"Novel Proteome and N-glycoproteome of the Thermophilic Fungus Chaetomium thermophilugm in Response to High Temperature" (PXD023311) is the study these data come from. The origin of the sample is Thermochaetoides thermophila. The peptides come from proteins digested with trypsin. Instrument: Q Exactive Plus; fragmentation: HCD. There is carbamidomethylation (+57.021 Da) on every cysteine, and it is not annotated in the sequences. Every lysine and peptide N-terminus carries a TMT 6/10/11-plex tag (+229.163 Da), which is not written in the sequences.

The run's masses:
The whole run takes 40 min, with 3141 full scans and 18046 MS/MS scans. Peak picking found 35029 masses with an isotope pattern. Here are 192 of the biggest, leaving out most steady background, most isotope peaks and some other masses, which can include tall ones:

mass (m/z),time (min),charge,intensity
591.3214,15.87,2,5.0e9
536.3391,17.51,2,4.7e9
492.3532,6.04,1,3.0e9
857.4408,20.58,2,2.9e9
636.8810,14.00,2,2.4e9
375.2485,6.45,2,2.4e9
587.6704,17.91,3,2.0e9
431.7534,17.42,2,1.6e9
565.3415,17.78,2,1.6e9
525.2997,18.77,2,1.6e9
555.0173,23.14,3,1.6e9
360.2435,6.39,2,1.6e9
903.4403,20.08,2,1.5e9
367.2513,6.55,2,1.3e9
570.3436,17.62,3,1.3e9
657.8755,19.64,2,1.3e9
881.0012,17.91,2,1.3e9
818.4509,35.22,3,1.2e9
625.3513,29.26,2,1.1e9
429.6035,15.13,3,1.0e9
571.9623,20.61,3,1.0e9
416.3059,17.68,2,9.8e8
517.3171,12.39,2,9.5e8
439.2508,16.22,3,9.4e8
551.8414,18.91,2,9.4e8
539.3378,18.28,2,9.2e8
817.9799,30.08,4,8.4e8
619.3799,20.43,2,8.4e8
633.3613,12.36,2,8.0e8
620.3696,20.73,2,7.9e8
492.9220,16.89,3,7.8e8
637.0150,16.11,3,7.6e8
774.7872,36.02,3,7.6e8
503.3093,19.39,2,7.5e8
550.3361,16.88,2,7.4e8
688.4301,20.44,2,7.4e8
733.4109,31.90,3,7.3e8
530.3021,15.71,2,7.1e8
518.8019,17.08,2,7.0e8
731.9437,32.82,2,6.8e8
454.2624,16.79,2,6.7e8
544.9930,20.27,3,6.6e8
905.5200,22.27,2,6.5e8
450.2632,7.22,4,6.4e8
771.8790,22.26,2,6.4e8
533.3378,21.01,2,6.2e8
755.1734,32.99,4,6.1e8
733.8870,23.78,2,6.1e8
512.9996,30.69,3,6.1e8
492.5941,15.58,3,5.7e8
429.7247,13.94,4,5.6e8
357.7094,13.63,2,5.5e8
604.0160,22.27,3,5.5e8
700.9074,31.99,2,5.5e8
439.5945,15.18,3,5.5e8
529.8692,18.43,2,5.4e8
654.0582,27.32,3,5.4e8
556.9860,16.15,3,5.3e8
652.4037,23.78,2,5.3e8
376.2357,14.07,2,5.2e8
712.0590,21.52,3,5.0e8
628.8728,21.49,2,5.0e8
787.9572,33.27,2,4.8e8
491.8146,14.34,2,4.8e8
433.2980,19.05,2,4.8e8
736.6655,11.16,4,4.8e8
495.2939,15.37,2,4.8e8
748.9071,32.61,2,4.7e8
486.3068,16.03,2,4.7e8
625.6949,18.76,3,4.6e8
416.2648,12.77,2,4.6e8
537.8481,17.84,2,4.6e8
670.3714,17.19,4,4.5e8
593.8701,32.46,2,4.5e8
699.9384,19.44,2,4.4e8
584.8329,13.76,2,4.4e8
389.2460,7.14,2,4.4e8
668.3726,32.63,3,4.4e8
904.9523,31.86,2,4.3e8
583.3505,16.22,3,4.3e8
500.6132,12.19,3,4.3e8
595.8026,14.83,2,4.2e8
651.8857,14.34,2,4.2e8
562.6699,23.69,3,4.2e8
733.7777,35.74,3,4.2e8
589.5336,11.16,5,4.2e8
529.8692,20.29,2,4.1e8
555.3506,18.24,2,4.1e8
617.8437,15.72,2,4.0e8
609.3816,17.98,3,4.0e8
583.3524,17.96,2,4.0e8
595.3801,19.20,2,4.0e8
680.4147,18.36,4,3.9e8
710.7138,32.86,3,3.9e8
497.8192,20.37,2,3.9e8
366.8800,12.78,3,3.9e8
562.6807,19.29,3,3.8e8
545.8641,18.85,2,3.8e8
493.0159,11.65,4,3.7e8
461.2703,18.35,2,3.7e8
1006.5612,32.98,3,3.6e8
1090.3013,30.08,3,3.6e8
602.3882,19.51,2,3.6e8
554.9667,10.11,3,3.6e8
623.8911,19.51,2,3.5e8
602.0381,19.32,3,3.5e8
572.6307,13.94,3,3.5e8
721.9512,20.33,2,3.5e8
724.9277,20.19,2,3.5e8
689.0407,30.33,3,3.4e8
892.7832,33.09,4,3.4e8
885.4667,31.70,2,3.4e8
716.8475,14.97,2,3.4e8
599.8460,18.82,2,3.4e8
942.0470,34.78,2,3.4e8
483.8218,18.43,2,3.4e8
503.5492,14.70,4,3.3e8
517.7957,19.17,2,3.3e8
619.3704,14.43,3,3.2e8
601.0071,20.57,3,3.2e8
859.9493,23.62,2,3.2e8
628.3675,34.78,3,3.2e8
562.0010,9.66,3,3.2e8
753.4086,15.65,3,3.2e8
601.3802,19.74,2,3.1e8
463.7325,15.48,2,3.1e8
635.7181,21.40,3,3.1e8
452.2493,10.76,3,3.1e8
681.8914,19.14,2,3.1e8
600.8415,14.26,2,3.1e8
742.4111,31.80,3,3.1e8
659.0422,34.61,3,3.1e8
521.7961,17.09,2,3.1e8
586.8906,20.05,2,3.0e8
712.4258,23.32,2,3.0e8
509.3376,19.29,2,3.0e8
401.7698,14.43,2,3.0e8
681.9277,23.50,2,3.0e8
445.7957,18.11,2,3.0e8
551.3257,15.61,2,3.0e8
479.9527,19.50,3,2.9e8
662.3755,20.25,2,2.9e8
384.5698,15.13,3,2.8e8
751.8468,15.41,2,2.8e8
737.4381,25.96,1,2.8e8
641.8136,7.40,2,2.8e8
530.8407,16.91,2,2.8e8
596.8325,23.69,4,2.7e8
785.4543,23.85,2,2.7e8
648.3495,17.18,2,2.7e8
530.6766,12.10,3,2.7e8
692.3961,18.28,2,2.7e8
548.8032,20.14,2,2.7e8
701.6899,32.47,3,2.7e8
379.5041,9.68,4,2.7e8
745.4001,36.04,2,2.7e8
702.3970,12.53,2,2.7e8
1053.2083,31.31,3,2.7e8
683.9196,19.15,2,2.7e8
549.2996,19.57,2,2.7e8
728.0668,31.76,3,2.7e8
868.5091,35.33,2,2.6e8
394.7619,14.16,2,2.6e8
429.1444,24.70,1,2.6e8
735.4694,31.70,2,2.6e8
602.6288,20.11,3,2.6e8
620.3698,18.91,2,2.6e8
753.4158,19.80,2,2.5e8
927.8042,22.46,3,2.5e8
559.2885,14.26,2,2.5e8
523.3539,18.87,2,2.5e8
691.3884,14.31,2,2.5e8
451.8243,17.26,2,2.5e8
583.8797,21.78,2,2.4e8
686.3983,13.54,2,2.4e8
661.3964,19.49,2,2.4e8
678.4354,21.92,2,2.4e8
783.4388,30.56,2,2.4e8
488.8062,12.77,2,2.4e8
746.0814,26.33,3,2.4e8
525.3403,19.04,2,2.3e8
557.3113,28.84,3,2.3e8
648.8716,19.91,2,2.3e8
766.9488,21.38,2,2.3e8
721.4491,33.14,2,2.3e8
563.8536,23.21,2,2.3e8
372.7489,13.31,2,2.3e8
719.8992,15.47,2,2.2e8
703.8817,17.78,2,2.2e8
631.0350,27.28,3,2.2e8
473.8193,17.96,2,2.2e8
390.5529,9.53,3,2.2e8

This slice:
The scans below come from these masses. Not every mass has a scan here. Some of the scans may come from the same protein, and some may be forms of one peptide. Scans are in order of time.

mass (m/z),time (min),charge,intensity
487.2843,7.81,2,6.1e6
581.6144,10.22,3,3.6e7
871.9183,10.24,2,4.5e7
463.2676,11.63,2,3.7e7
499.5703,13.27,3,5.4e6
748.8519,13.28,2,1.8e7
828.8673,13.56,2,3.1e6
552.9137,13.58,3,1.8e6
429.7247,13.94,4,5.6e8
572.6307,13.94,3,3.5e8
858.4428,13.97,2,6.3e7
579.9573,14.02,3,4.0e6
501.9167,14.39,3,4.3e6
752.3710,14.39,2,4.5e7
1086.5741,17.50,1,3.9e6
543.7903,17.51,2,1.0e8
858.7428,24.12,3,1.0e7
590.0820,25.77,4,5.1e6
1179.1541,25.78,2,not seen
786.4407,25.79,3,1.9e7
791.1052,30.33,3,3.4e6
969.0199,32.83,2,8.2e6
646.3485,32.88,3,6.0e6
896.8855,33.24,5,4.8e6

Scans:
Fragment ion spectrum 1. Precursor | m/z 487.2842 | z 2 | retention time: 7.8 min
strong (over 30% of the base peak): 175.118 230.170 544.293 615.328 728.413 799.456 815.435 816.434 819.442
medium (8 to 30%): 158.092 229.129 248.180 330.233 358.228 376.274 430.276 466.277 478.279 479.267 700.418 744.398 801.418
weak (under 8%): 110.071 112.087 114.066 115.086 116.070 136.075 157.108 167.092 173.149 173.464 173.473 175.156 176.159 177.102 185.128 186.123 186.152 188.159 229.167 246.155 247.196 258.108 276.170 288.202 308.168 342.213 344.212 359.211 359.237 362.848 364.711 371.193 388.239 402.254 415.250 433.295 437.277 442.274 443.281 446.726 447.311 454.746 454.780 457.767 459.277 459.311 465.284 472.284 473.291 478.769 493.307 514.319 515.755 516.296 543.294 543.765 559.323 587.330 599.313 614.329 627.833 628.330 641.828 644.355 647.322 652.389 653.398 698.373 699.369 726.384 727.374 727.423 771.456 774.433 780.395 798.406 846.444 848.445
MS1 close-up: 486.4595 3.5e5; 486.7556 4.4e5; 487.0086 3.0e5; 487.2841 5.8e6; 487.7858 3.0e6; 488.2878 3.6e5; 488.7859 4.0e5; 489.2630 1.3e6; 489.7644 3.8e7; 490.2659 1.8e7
Likeliest peptide: QGEAIAR
Est. probability: 0.99
Not ruled out: -
From: Transcription factor BYE1 (CTHT_0064100, G0SEK8, Chaetomium thermophilum)
Explained peaks:
b4 615.328
y1 175.118
b5 728.413
intact tag 230.170
b3 544.293
b6 799.456
y4 430.276
y2-NH3 229.129
y1-NH3 158.092
b1 358.228
a5 700.418
a1 330.233
prec-H2O(2+) 478.279
prec-NH3(2+) 478.769
a4 587.330
a3 516.296
b2 415.250
y2 246.155
y3-NH3 342.213
immonium R-NH3 112.087
y3 359.237
GEA internal 258.108
a6 771.456
y1-H2O 157.108
y5 559.323
AI internal 185.128
GEAI internal 371.193
y6-NH3 599.313

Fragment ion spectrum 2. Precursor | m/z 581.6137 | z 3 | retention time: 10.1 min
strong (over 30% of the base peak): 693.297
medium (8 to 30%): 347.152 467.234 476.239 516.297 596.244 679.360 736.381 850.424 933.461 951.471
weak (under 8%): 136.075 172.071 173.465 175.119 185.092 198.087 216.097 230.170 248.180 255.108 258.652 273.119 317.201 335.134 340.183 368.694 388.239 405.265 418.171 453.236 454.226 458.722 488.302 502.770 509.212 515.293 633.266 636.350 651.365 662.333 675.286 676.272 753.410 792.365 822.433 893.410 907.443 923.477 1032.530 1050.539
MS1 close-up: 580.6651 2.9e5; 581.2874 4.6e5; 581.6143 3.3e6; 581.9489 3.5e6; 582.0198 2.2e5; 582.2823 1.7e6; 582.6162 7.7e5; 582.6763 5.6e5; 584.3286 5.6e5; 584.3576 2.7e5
Likeliest peptide: SAQYGNTVPSSCSR
Est. probability: 0.99
Not ruled out: -
From: Glucoamylase (CTHT_0002240, G0RZA2, Chaetomium thermophilum)
Explained peaks:
y6 693.297
b3 516.297
b5 736.381
b7-H2O 933.461
b6 850.424
b4 679.360
b7 951.471
y6(2+) 347.152
y5 596.244
immonium Y 136.075
y6-NH3 676.272
y6-H2O 675.286
y7 792.365
b2 388.239
NT-H2O internal 198.087
y4(2+) 255.108
y4 509.212
a7 923.477
NT internal 216.097
a4 651.365
b8 1050.539
y8 893.410
y1 175.119
a3 488.302
intact tag 230.170
a6 822.433
b4-NH3 662.333
YGN internal 335.134
GNT internal 273.119
b8-H2O 1032.530
b1 317.201
PS internal 185.092
GN internal 172.071

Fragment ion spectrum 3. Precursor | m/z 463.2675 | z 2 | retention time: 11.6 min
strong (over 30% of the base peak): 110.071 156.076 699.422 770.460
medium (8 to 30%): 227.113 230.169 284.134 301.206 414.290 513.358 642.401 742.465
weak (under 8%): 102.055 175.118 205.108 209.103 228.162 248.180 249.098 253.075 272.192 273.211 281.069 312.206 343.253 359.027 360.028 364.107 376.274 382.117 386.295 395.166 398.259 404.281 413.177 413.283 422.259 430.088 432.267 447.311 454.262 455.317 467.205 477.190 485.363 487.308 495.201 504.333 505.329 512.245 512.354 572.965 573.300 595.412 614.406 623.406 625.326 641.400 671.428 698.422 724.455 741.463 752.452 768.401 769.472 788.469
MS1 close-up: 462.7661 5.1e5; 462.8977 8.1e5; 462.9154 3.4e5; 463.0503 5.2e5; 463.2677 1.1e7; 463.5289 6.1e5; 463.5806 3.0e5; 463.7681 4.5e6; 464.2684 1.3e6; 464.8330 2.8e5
Likeliest peptide: ALVEGAH
Est. probability: 0.99
Not ruled out: -
From: Glucoamylase (CTHT_0002240, G0RZA2, Chaetomium thermophilum)
Explained peaks:
y1 156.076
b5 699.422
immonium H 110.071
b6 770.460
b2 414.290
b3 513.358
b4 642.401
a6 742.465
b1 301.206
intact tag 230.169
y2 227.113
y3 284.134
a3 485.363
a2 386.295
a4 614.406
prec-H2O(2+) 454.262
a1 273.211
y4 413.177
y4-H2O 395.166
y2-H2O 209.103
a5 671.428
immonium E 102.055
y5 512.245
y6 625.326
b6-H2O 752.452

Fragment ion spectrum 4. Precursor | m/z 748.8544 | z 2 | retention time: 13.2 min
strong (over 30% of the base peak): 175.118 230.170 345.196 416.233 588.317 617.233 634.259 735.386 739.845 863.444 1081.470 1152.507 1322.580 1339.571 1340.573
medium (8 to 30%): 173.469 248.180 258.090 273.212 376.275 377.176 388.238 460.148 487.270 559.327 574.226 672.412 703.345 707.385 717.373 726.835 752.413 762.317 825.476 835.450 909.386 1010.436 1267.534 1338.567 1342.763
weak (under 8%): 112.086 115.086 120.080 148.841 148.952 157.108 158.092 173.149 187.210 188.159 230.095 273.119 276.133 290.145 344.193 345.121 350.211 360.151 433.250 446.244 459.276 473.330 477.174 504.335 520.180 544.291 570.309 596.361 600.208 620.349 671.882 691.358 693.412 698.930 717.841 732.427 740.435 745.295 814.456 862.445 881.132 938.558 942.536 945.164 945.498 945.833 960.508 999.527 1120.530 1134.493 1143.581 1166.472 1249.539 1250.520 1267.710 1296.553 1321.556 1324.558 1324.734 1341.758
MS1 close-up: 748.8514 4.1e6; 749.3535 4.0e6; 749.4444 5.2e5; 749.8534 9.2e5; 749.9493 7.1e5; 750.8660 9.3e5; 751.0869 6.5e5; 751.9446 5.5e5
Likeliest peptide: DAATFQPCSDR
Est. probability: 0.99
Not ruled out: -
From: Glucoamylase (CTHT_0002240, G0RZA2, Chaetomium thermophilum)
Explained peaks:
b6 863.444
y1 175.118
y10 1152.507
b1 345.196
y5-NH3 617.233
intact tag 230.170
b5 735.386
y5 634.259
b4 588.317
prec-H2O(2+) 739.845
b10 1322.580
y9 1081.470
b2 416.233
y8 1010.436
b3 487.270
y7 909.386
a6 835.450
a2 388.238
PC internal 258.090
b5-H2O 717.373
PCSD internal 460.148
y6 762.317
y3 377.176
b8 1120.530
immonium F 120.080
y6-NH3 745.295
a3 459.276
b4-H2O 570.309
immonium R-NH3 112.086
y3-NH3 360.151
y1-NH3 158.092
PC-CO internal 230.095
y2 290.145
PCS internal 345.121
y1-H2O 157.108
y4-NH3 520.180
y2-NH3 273.119
y10-H2O 1134.493
FQ internal 276.133

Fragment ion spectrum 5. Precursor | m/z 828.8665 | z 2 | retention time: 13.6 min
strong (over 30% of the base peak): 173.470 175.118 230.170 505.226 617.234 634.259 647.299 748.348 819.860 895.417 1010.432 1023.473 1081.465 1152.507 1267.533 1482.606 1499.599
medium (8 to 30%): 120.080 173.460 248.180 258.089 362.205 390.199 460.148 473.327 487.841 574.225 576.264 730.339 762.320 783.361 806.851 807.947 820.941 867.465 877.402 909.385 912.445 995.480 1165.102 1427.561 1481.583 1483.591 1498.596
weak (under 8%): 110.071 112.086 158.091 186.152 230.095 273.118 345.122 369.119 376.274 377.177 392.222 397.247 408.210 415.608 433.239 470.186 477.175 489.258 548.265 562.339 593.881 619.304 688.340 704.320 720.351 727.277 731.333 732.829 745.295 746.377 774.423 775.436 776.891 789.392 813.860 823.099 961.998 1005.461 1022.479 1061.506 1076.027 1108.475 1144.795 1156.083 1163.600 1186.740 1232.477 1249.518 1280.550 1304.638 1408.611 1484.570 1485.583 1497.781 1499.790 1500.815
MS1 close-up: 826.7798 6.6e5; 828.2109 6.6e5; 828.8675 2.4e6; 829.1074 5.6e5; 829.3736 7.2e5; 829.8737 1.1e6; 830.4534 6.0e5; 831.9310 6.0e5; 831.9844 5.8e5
Against scan 4, the neutral mass is about 160.02 Da heavier. Recurring here: scan 4's y1, y3, y5, y6, y7, y8, y9 and y10. Moved by the same mass: that scan's b1 to 505.226 (b2 here), b2 to 576.264 (b3 here), b3 to 647.299 (b4 here), b4 to 748.348 (b5 here), b5 to 895.417 (b6 here).
Likeliest peptide: CDAATFQPCSDR
Est. probability: 0.99
Not ruled out: -
From: Glucoamylase (CTHT_0002240, G0RZA2, Chaetomium thermophilum)
Explained peaks:
b7 1023.473
y10 1152.507
b2 505.226
y1 175.118
intact tag 230.170
y5 634.259
y5-NH3 617.234
b6 895.417
b5 748.348
b4 647.299
y11 1267.533
prec-H2O(2+) 819.860
b11 1482.606
y9 1081.465
y8 1010.432
b1 390.199
b3 576.264
a7 995.480
y7 909.385
b5-H2O 730.339
a1 362.205
PC internal 258.089
b6-H2O 877.402
y6 762.320
PCSD internal 460.148
immonium F 120.080
PC-CO internal 230.095
a4 619.304
y2-NH3 273.118
a5 720.351
y3 377.177
b9 1280.550
y6-NH3 745.295
y1-NH3 158.091
y11-H2O 1249.518
a3 548.265
b7-H2O 1005.461
PCS internal 345.122
immonium R-NH3 112.086

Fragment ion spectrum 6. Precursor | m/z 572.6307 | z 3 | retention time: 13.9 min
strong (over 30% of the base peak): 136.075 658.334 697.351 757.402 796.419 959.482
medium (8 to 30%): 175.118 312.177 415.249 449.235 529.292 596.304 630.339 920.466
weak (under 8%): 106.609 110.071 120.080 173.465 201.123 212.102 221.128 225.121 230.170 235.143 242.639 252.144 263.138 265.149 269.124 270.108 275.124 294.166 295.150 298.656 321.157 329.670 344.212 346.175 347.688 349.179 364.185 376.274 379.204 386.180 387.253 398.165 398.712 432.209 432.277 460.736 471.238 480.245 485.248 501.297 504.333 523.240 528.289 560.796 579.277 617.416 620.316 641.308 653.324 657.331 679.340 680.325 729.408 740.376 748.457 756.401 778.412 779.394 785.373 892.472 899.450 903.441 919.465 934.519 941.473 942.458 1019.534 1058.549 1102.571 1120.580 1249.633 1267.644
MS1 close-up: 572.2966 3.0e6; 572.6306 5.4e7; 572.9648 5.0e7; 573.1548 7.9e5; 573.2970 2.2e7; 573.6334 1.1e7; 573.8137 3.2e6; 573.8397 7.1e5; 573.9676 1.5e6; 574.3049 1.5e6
Likeliest peptide: NANEVYVTFHHR
Est. probability: 0.99
Not ruled out: -
From: Glucoamylase (CTHT_0002240, G0RZA2, Chaetomium thermophilum)
Explained peaks:
b4 658.334
b5 757.402
y5 697.351
y7 959.482
immonium Y 136.075
y6 796.419
b3 529.292
b6 920.466
y4 596.304
y3 449.235
a4 630.339
y1 175.118
y2 312.177
b2 415.249
a5 729.408
y5(2+) 349.179
VY-CO internal 235.143
immonium H 110.071
b1 344.212
y3(2+) 225.121
y7-NH3 942.458
y5-NH3 680.325
y8 1058.549
y6(2+) 398.712
b7 1019.534
y4(2+) 298.656
y6-NH3 779.394
a6 892.472
y2-NH3 295.150
VY internal 263.138
immonium F 120.080
y7-H2O 941.473
y3-NH3 432.209
y7(2+) 480.245
b5-NH3 740.376
y5-H2O 679.340
b8 1120.580
b4-NH3 641.308
b8-H2O 1102.571
y6-H2O 778.412
HH internal 275.124
TFH internal 386.180
intact tag 230.170
VT internal 201.123
a3 501.297
b6-NH3 903.441
y4-NH3 579.277
YVT-H2O internal 346.175
YVT internal 364.185
b9 1267.644
a2 387.253
b9-H2O 1249.633
VTFH internal 485.248
y7-H2O(2+) 471.238
y2-H2O 294.166
TFHH internal 523.240

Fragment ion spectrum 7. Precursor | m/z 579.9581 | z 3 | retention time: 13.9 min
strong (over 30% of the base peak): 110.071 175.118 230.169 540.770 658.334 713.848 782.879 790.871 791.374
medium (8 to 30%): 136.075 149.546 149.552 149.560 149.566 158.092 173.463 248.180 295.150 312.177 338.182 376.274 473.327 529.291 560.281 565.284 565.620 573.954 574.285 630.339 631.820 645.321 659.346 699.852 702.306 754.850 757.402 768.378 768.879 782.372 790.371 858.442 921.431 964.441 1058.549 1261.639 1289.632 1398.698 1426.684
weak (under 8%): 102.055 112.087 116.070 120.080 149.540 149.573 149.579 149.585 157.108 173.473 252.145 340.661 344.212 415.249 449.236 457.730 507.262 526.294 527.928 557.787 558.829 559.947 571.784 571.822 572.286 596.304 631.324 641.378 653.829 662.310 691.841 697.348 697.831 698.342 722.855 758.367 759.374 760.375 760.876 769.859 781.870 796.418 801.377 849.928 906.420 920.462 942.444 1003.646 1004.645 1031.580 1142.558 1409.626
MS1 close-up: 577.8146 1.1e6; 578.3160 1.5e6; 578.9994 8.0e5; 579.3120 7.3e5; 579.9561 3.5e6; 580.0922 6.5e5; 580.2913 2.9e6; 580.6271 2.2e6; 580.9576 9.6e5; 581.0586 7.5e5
Likeliest peptide: none found

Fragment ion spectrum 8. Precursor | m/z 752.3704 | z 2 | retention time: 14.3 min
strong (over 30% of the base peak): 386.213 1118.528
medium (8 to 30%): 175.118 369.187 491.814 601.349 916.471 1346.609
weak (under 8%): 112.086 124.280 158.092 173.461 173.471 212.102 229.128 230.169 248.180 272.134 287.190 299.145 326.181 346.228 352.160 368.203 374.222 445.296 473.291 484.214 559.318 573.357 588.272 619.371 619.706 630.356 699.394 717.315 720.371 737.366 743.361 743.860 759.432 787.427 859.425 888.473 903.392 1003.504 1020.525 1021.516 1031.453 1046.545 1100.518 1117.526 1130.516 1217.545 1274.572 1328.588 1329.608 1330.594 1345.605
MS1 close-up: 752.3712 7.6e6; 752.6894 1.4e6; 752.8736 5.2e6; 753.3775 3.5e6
Likeliest peptide: GSVQWESDPNR
Est. probability: 0.99
Not ruled out: -
From: Glucoamylase (CTHT_0002240, G0RZA2, Chaetomium thermophilum)
Explained peaks:
y3 386.213
b8 1118.528
b4 601.349
y3-NH3 369.187
y1 175.118
b6 916.471
b3 473.291
intact tag 230.169
b5 787.427
b2 374.222
prec-NH3(2+) 743.860
y5 588.272
b8-H2O 1100.518
a3 445.296
a5 759.432
b7 1003.504
y3-H2O 368.203
y2-NH3 272.134
y8 1031.453
y7 903.392
b1 287.190
a4 573.357
prec-H2O(2+) 743.361
a6 888.473
PN internal 212.102
y6 717.315
y10 1217.545
y9 1130.516
a2 346.228
y1-NH3 158.092
immonium R-NH3 112.086
y4-NH3 484.214

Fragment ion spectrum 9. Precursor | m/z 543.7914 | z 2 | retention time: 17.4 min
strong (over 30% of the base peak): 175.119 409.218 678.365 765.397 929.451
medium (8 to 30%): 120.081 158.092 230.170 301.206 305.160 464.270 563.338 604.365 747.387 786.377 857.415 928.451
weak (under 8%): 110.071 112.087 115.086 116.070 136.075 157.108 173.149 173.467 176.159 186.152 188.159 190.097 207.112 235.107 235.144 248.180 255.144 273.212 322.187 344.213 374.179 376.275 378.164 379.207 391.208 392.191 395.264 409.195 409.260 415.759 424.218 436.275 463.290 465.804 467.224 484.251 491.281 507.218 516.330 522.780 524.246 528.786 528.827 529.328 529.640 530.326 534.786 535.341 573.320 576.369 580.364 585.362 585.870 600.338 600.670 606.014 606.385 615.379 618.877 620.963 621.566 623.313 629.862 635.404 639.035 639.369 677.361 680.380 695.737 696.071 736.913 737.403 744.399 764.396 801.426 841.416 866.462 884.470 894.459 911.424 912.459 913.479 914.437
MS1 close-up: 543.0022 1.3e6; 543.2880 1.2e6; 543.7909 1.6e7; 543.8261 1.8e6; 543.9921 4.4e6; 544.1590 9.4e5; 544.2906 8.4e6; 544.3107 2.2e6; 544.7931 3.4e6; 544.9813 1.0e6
Likeliest peptide: AYVDSFR
Est. probability: 0.99
Not ruled out: -
From: Glucoamylase (CTHT_0002240, G0RZA2, Chaetomium thermophilum)
Explained peaks:
b4 678.365
y3 409.218
y1 175.119
b5 765.397
intact tag 230.170
immonium F 120.081
b2 464.270
b1 301.206
b3 563.338
y6 786.377
y1-NH3 158.092
b5-H2O 747.387
y2-NH3 305.160
a1 273.212
SF-CO internal 207.112
b6 912.459
a5 737.403
a6 884.470
prec-H2O(2+) 534.786
y3-NH3 392.191
y5 623.313
y4 524.246
immonium R-NH3 112.087
a2 436.275
y4-NH3 507.218
SF internal 235.107
a3 535.341
y2 322.187
immonium Y 136.075
b6-H2O 894.459
y3-H2O 391.208
YVD internal 378.164
y1-H2O 157.108

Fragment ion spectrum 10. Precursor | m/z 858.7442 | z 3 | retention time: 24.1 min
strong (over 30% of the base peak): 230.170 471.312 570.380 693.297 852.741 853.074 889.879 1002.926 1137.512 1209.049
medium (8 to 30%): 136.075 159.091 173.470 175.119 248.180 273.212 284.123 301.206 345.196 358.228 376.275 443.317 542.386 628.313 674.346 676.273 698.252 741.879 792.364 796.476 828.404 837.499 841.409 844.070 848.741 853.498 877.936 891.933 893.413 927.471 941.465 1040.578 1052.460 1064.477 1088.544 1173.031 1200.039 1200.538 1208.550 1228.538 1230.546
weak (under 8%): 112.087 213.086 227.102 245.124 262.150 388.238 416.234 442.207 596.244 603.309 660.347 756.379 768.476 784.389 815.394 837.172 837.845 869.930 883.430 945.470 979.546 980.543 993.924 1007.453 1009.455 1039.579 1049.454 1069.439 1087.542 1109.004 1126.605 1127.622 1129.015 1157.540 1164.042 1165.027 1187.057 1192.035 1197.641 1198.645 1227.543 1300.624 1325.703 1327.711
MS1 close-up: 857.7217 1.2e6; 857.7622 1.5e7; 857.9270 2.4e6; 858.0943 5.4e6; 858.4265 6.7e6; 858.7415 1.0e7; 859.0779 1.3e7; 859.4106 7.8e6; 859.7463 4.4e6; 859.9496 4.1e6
Likeliest peptide: no reliable match

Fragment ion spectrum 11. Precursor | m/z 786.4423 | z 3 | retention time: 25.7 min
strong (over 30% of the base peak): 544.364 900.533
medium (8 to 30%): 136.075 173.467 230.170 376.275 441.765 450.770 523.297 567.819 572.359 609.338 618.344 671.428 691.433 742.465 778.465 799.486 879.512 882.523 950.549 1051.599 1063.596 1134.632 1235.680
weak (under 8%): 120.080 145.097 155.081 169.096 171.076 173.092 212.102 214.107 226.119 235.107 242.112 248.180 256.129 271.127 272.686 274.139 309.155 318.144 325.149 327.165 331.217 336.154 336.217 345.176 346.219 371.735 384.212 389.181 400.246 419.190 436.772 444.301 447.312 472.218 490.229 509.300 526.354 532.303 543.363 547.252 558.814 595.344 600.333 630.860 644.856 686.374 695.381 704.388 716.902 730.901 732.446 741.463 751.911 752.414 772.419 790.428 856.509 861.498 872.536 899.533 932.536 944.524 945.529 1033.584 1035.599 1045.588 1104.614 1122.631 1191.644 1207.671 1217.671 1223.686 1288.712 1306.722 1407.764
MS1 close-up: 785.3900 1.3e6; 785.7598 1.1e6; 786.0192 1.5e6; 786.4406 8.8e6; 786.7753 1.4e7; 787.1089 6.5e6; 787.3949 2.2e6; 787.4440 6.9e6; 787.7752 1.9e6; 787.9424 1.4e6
Likeliest peptide: TLQVAGTYATATATSFPAK
Est. probability: 0.99
Not ruled out: -
From: Glucoamylase (CTHT_0002240, G0RZA2, Chaetomium thermophilum)
Explained peaks:
y3 544.364
b7 900.533
y4 691.433
y6 879.512
y5 778.465
b9 1134.632
b7-H2O 882.523
immonium Y 136.075
y1 376.275
b5 742.465
b4 671.428
b8 1063.596
b6 799.486
y7 950.549
intact tag 230.170
b3 572.359
y8 1051.599
b10 1235.680
TYA-H2O internal 318.144
y2 447.312
TAT-H2O internal 256.129
AT internal 173.092
y3(2+) 272.686
b8-H2O 1045.588
b11 1306.722
y9 1122.631
immonium F 120.080
y8-H2O 1033.584
b11-H2O 1288.712
TYA internal 336.154
b12 1407.764
AT-H2O internal 155.081
y7-H2O 932.536
b10-H2O 1217.671
a8 1035.599
b2 444.301
YA internal 235.107
TAT internal 274.139
AT-CO internal 145.097
a7 872.536
y3-H2O 526.354
y10 1223.686
y4(2+) 346.219
ATAT internal 345.176
y9-H2O 1104.614
y6-H2O 861.498
PA internal 169.096
b1 331.217

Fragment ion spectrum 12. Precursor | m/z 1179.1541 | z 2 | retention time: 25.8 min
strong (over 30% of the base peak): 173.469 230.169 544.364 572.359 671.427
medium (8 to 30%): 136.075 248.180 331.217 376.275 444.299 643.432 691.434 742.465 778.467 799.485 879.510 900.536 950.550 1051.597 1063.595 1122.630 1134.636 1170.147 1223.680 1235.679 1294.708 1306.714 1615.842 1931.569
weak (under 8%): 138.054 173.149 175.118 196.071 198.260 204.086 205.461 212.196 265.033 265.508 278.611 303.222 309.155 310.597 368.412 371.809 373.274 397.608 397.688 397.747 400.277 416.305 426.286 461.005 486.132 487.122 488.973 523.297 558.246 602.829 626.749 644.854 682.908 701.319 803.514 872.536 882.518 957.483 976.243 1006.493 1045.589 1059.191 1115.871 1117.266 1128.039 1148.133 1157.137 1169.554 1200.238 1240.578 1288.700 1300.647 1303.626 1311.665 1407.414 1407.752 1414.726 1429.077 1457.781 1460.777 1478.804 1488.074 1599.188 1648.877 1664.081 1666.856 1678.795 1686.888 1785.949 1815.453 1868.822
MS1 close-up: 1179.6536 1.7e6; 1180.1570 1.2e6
Same neutral mass as scan 11, in a different charge state and at about the same time. Shared peaks include scan 11's y3, y4, y5, y6, y7, y8, y9 and y10.
Likeliest peptide: TLQVAGTYATATATSFPAK
Est. probability: 0.99
Not ruled out: -
From: Glucoamylase (CTHT_0002240, G0RZA2, Chaetomium thermophilum)
Explained peaks:
y3 544.364
b3 572.359
b4 671.427
intact tag 230.169
y1 376.275
b5 742.465
b9 1134.636
y6 879.510
b1 331.217
b7 900.536
y4 691.434
prec-H2O(2+) 1170.147
b2 444.299
y8 1051.597
y5 778.467
y10 1223.680
b11 1306.714
y14 1615.842
y7 950.550
y11 1294.708
b6 799.485
y9 1122.630
b10 1235.679
b8 1063.595
a4 643.432
immonium Y 136.075
a7 872.536
b8-H2O 1045.589
b7-H2O 882.518
b11-H2O 1288.700
b13-H2O 1460.777
y12 1457.781
b12 1407.752
a1 303.222
b13 1478.804
b15-H2O 1648.877
y15 1686.888
y16 1785.949
b2-H2O 426.286
a2 416.305

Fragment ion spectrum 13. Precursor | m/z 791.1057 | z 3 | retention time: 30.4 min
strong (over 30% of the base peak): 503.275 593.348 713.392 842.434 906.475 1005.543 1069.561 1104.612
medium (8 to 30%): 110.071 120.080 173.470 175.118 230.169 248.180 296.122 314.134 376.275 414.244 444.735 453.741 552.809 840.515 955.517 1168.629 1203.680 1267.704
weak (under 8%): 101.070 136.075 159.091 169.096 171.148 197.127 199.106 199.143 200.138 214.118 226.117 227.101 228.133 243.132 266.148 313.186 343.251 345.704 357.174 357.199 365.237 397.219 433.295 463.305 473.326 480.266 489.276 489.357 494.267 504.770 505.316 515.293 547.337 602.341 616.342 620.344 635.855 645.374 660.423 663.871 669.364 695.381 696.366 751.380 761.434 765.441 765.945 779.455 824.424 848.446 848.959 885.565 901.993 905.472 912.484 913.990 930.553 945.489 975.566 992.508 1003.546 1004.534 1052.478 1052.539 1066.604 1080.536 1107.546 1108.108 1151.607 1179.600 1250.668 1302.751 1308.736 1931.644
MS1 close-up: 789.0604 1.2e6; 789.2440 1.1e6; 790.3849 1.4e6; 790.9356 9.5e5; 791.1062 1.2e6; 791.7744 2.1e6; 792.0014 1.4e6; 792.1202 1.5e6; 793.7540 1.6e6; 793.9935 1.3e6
Likeliest peptide: YSLPTDVVVVNLEPTTPAAR
Est. probability: 0.99
Not ruled out: -
From: Transcription factor BYE1 (CTHT_0064100, G0SEK8, Chaetomium thermophilum)
Explained peaks:
y7 713.392
b6 906.475
b7 1005.543
b3 593.348
y8 842.434
y10 1069.561
b8 1104.612
y9 955.517
y11 1168.629
intact tag 230.169
PTD internal 314.134
b9 1203.680
y4 414.244
y1 175.118
y12 1267.704
PTD-H2O internal 296.122
y4-NH3 397.219
y7-NH3 696.366
VN internal 214.118
y11-NH3 1151.607
b2 480.266
immonium Y 136.075
y8-H2O 824.424
VV-CO internal 171.148
y12-NH3 1250.668
NL internal 228.133
VV internal 199.143
EP internal 227.101
LE internal 243.132
y10-NH3 1052.539
NLE internal 357.174
VVN internal 313.186
NL-CO internal 200.138
y7-H2O 695.381
y5 515.293
y6 616.342
PT internal 199.106
y7(2+) 357.199
PA internal 169.096
b10 1302.751
a1 365.237

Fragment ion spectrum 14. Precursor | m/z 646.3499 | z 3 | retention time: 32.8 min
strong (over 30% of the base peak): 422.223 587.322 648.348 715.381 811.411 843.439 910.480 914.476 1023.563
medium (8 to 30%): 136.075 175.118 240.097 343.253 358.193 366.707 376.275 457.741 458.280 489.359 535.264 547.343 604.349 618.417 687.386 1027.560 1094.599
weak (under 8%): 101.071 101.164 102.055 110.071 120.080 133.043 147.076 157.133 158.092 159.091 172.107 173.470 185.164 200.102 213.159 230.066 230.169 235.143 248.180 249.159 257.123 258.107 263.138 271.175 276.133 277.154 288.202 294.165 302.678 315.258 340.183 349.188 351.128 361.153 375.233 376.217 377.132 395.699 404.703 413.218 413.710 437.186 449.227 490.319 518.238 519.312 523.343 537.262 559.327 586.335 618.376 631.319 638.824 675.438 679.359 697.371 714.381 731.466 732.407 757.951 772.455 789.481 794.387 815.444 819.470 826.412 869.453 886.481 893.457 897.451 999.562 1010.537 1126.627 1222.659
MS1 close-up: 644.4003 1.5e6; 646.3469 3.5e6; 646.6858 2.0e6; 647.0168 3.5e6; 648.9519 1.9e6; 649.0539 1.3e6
Likeliest peptide: IDEQQAIVYLCSLR
Est. probability: 0.99
Not ruled out: -
From: Transcription factor BYE1 (CTHT_0064100, G0SEK8, Chaetomium thermophilum)
Explained peaks:
y7 910.480
y6 811.411
b6 914.476
b4 715.381
b3 587.322
y8 1023.563
y5 648.348
b5 843.439
y4 535.264
b2 458.280
y9 1094.599
b7 1027.560
immonium Y 136.075
b1 343.253
y1 175.118
EQ-H2O internal 240.097
a4 687.386
a6 886.481
a5 815.444
b6-NH3 897.451
y3 375.233
immonium Q 101.071
y4-NH3 518.238
intact tag 230.169
b8 1126.627
VY-CO internal 235.143
VY internal 263.138
b4-H2O 697.371
YL-CO internal 249.159
IV-CO internal 185.164
a3 559.327
y2 288.202
y10 1222.659
b5-NH3 826.412
y5-NH3 631.319
b7-NH3 1010.537
EQ internal 258.107
YLC internal 437.186
YL internal 277.154
y6-NH3 794.387
QQ internal 257.123
IV internal 213.159
a1 315.258
QA internal 200.102
immonium C(cam) 133.043
y1-NH3 158.092
immonium E 102.055
y2-NH3 271.175
y7-NH3 893.457
QA-CO internal 172.107
LCS internal 361.153
a7 999.562

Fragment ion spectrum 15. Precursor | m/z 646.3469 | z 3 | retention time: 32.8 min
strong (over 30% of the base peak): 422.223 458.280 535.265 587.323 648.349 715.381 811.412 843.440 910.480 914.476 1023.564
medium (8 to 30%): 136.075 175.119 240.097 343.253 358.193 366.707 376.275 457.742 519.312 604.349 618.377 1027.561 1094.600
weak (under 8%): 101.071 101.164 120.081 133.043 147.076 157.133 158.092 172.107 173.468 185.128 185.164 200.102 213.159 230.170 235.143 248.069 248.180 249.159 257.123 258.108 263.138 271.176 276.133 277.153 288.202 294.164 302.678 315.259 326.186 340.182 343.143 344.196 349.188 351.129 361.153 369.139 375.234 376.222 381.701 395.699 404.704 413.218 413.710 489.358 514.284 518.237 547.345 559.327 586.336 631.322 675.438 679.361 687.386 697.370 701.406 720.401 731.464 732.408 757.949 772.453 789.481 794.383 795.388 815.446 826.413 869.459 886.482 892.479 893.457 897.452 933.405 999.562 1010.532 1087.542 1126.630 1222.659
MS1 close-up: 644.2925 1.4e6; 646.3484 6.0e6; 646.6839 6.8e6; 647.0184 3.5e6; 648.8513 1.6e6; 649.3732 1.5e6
Same precursor as scan 14 and at about the same time. The peaks in common include scan 14's y3, y4, y5, y6, y7, y8, y9 and y10.
Likeliest peptide: IDEQQAIVYLCSLR
Est. probability: 0.99
Not ruled out: -
From: Transcription factor BYE1 (CTHT_0064100, G0SEK8, Chaetomium thermophilum)
Explained peaks:
y7 910.480
y6 811.412
b6 914.476
b4 715.381
b3 587.323
b5 843.440
y8 1023.564
y5 648.349
y4 535.265
b2 458.280
b7 1027.561
y9 1094.600
immonium Y 136.075
EQ-H2O internal 240.097
y1 175.119
b1 343.253
a4 687.386
a6 886.482
b6-NH3 897.452
immonium Q 101.071
a5 815.446
y3 375.234
y4-NH3 518.237
b8 1126.630
intact tag 230.170
VY-CO internal 235.143
YL-CO internal 249.159
IV-CO internal 185.164
VY internal 263.138
a3 559.327
AI-CO internal 157.133
EQ internal 258.108
b5-NH3 826.413
IV internal 213.159
y2 288.202
b4-H2O 697.370
a1 315.259
y10 1222.659
YL internal 277.153
AI internal 185.128
y2-NH3 271.176
b7-NH3 1010.532
immonium C(cam) 133.043
y5-NH3 631.322
LCS internal 361.153
IVY internal 376.222
LCS-H2O internal 343.143
a7 999.562
y1-NH3 158.092
y6-NH3 iso1 795.388
y6-NH3 794.383
y7-NH3 893.457
QA internal 200.102
QA-CO internal 172.107
CS internal 248.069
QQ internal 257.123

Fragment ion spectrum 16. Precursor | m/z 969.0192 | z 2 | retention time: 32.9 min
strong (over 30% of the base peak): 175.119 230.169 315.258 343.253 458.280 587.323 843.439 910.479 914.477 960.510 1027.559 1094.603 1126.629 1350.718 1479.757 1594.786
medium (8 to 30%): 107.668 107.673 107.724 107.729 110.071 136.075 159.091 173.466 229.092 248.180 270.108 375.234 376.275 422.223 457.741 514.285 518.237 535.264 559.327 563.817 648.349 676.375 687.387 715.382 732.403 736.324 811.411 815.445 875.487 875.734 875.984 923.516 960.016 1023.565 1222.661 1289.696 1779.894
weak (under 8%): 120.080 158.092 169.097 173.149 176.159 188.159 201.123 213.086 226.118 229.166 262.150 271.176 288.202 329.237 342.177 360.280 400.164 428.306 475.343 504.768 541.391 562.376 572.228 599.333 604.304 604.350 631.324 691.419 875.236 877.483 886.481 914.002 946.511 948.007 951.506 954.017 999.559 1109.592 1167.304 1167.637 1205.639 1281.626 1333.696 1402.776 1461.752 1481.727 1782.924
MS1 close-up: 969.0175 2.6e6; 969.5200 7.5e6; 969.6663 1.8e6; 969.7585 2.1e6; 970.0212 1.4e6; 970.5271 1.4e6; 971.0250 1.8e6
The same neutral mass as scan 14, in a different charge state and at about the same time. Recurring here: that scan's y3, y4, y5, y6, y7, y8, y9 and y10.
Likeliest peptide: IDEQQAIVYLCSLR
Est. probability: 0.99
Not ruled out: -
From: Transcription factor BYE1 (CTHT_0064100, G0SEK8, Chaetomium thermophilum)
Explained peaks:
intact tag 230.169
b2 458.280
b6 914.477
prec-NH3(2+) 960.510
b7 1027.559
b8 1126.629
y12 1479.757
y1 175.119
b1 343.253
y9 1094.603
y7 910.479
b5 843.439
y13 1594.786
a1 315.258
b3 587.323
y11 1350.718
prec-H2O(2+) 960.016
y10 1222.661
b4 715.382
y6 811.411
y8 1023.565
b9 1289.696
immonium Y 136.075
a3 559.327
y4-NH3 518.237
y4 535.264
a4 687.387
a5 815.445
y5 648.349
y3 375.234
b10 1402.776
a6 886.481
y2 288.202
b8-NH3 1109.592
y12-H2O 1461.752
y11-NH3 1333.696
a7 999.559
y1-NH3 158.092
y5-NH3 631.324
SL internal 201.123
y10-NH3 1205.639
y2-NH3 271.176

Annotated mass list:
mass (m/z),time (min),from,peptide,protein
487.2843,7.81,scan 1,QGEAIAR,Transcription factor BYE1 (G0SEK8)
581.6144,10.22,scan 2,SAQYGNTVPSSCSR,Glucoamylase (G0RZA2)
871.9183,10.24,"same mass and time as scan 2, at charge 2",SAQYGNTVPSSCSR,Glucoamylase (G0RZA2)
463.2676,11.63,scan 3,ALVEGAH,Glucoamylase (G0RZA2)
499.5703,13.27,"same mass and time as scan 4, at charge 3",DAATFQPCSDR,Glucoamylase (G0RZA2)
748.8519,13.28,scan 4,DAATFQPCSDR,Glucoamylase (G0RZA2)
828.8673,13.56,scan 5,CDAATFQPCSDR,Glucoamylase (G0RZA2)
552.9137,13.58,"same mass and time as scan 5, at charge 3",CDAATFQPCSDR,Glucoamylase (G0RZA2)
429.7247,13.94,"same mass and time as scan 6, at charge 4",NANEVYVTFHHR,Glucoamylase (G0RZA2)
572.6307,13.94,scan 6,NANEVYVTFHHR,Glucoamylase (G0RZA2)
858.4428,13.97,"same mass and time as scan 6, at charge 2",NANEVYVTFHHR,Glucoamylase (G0RZA2)
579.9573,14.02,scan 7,unknown,-
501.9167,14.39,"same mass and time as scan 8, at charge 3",GSVQWESDPNR,Glucoamylase (G0RZA2)
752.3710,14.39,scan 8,GSVQWESDPNR,Glucoamylase (G0RZA2)
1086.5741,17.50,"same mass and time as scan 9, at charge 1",AYVDSFR,Glucoamylase (G0RZA2)
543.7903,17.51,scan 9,AYVDSFR,Glucoamylase (G0RZA2)
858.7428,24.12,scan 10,unknown,-
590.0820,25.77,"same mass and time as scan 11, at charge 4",TLQVAGTYATATATSFPAK,Glucoamylase (G0RZA2)
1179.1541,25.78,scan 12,TLQVAGTYATATATSFPAK,Glucoamylase (G0RZA2)
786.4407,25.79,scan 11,TLQVAGTYATATATSFPAK,Glucoamylase (G0RZA2)
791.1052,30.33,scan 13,YSLPTDVVVVNLEPTTPAAR,Transcription factor BYE1 (G0SEK8)
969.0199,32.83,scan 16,IDEQQAIVYLCSLR,Transcription factor BYE1 (G0SEK8)
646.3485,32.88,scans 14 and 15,IDEQQAIVYLCSLR,Transcription factor BYE1 (G0SEK8)
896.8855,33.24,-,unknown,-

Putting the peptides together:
- Scans 1, 13, 14, 15 and 16: 3 peptides of Transcription factor BYE1 (CTHT_0064100, G0SEK8, Chaetomium thermophilum). These scans cover residues 608-641 and 819-825 of its 1079 residues.
- Scans 2, 3, 4, 5, 6, 8, 9, 11 and 12: 8 peptides of Glucoamylase (CTHT_0002240, G0RZA2, Chaetomium thermophilum). These scans cover residues 262-268, 333-344, 351-357, 509-541, 561-572 and 637-647 of its 667 residues.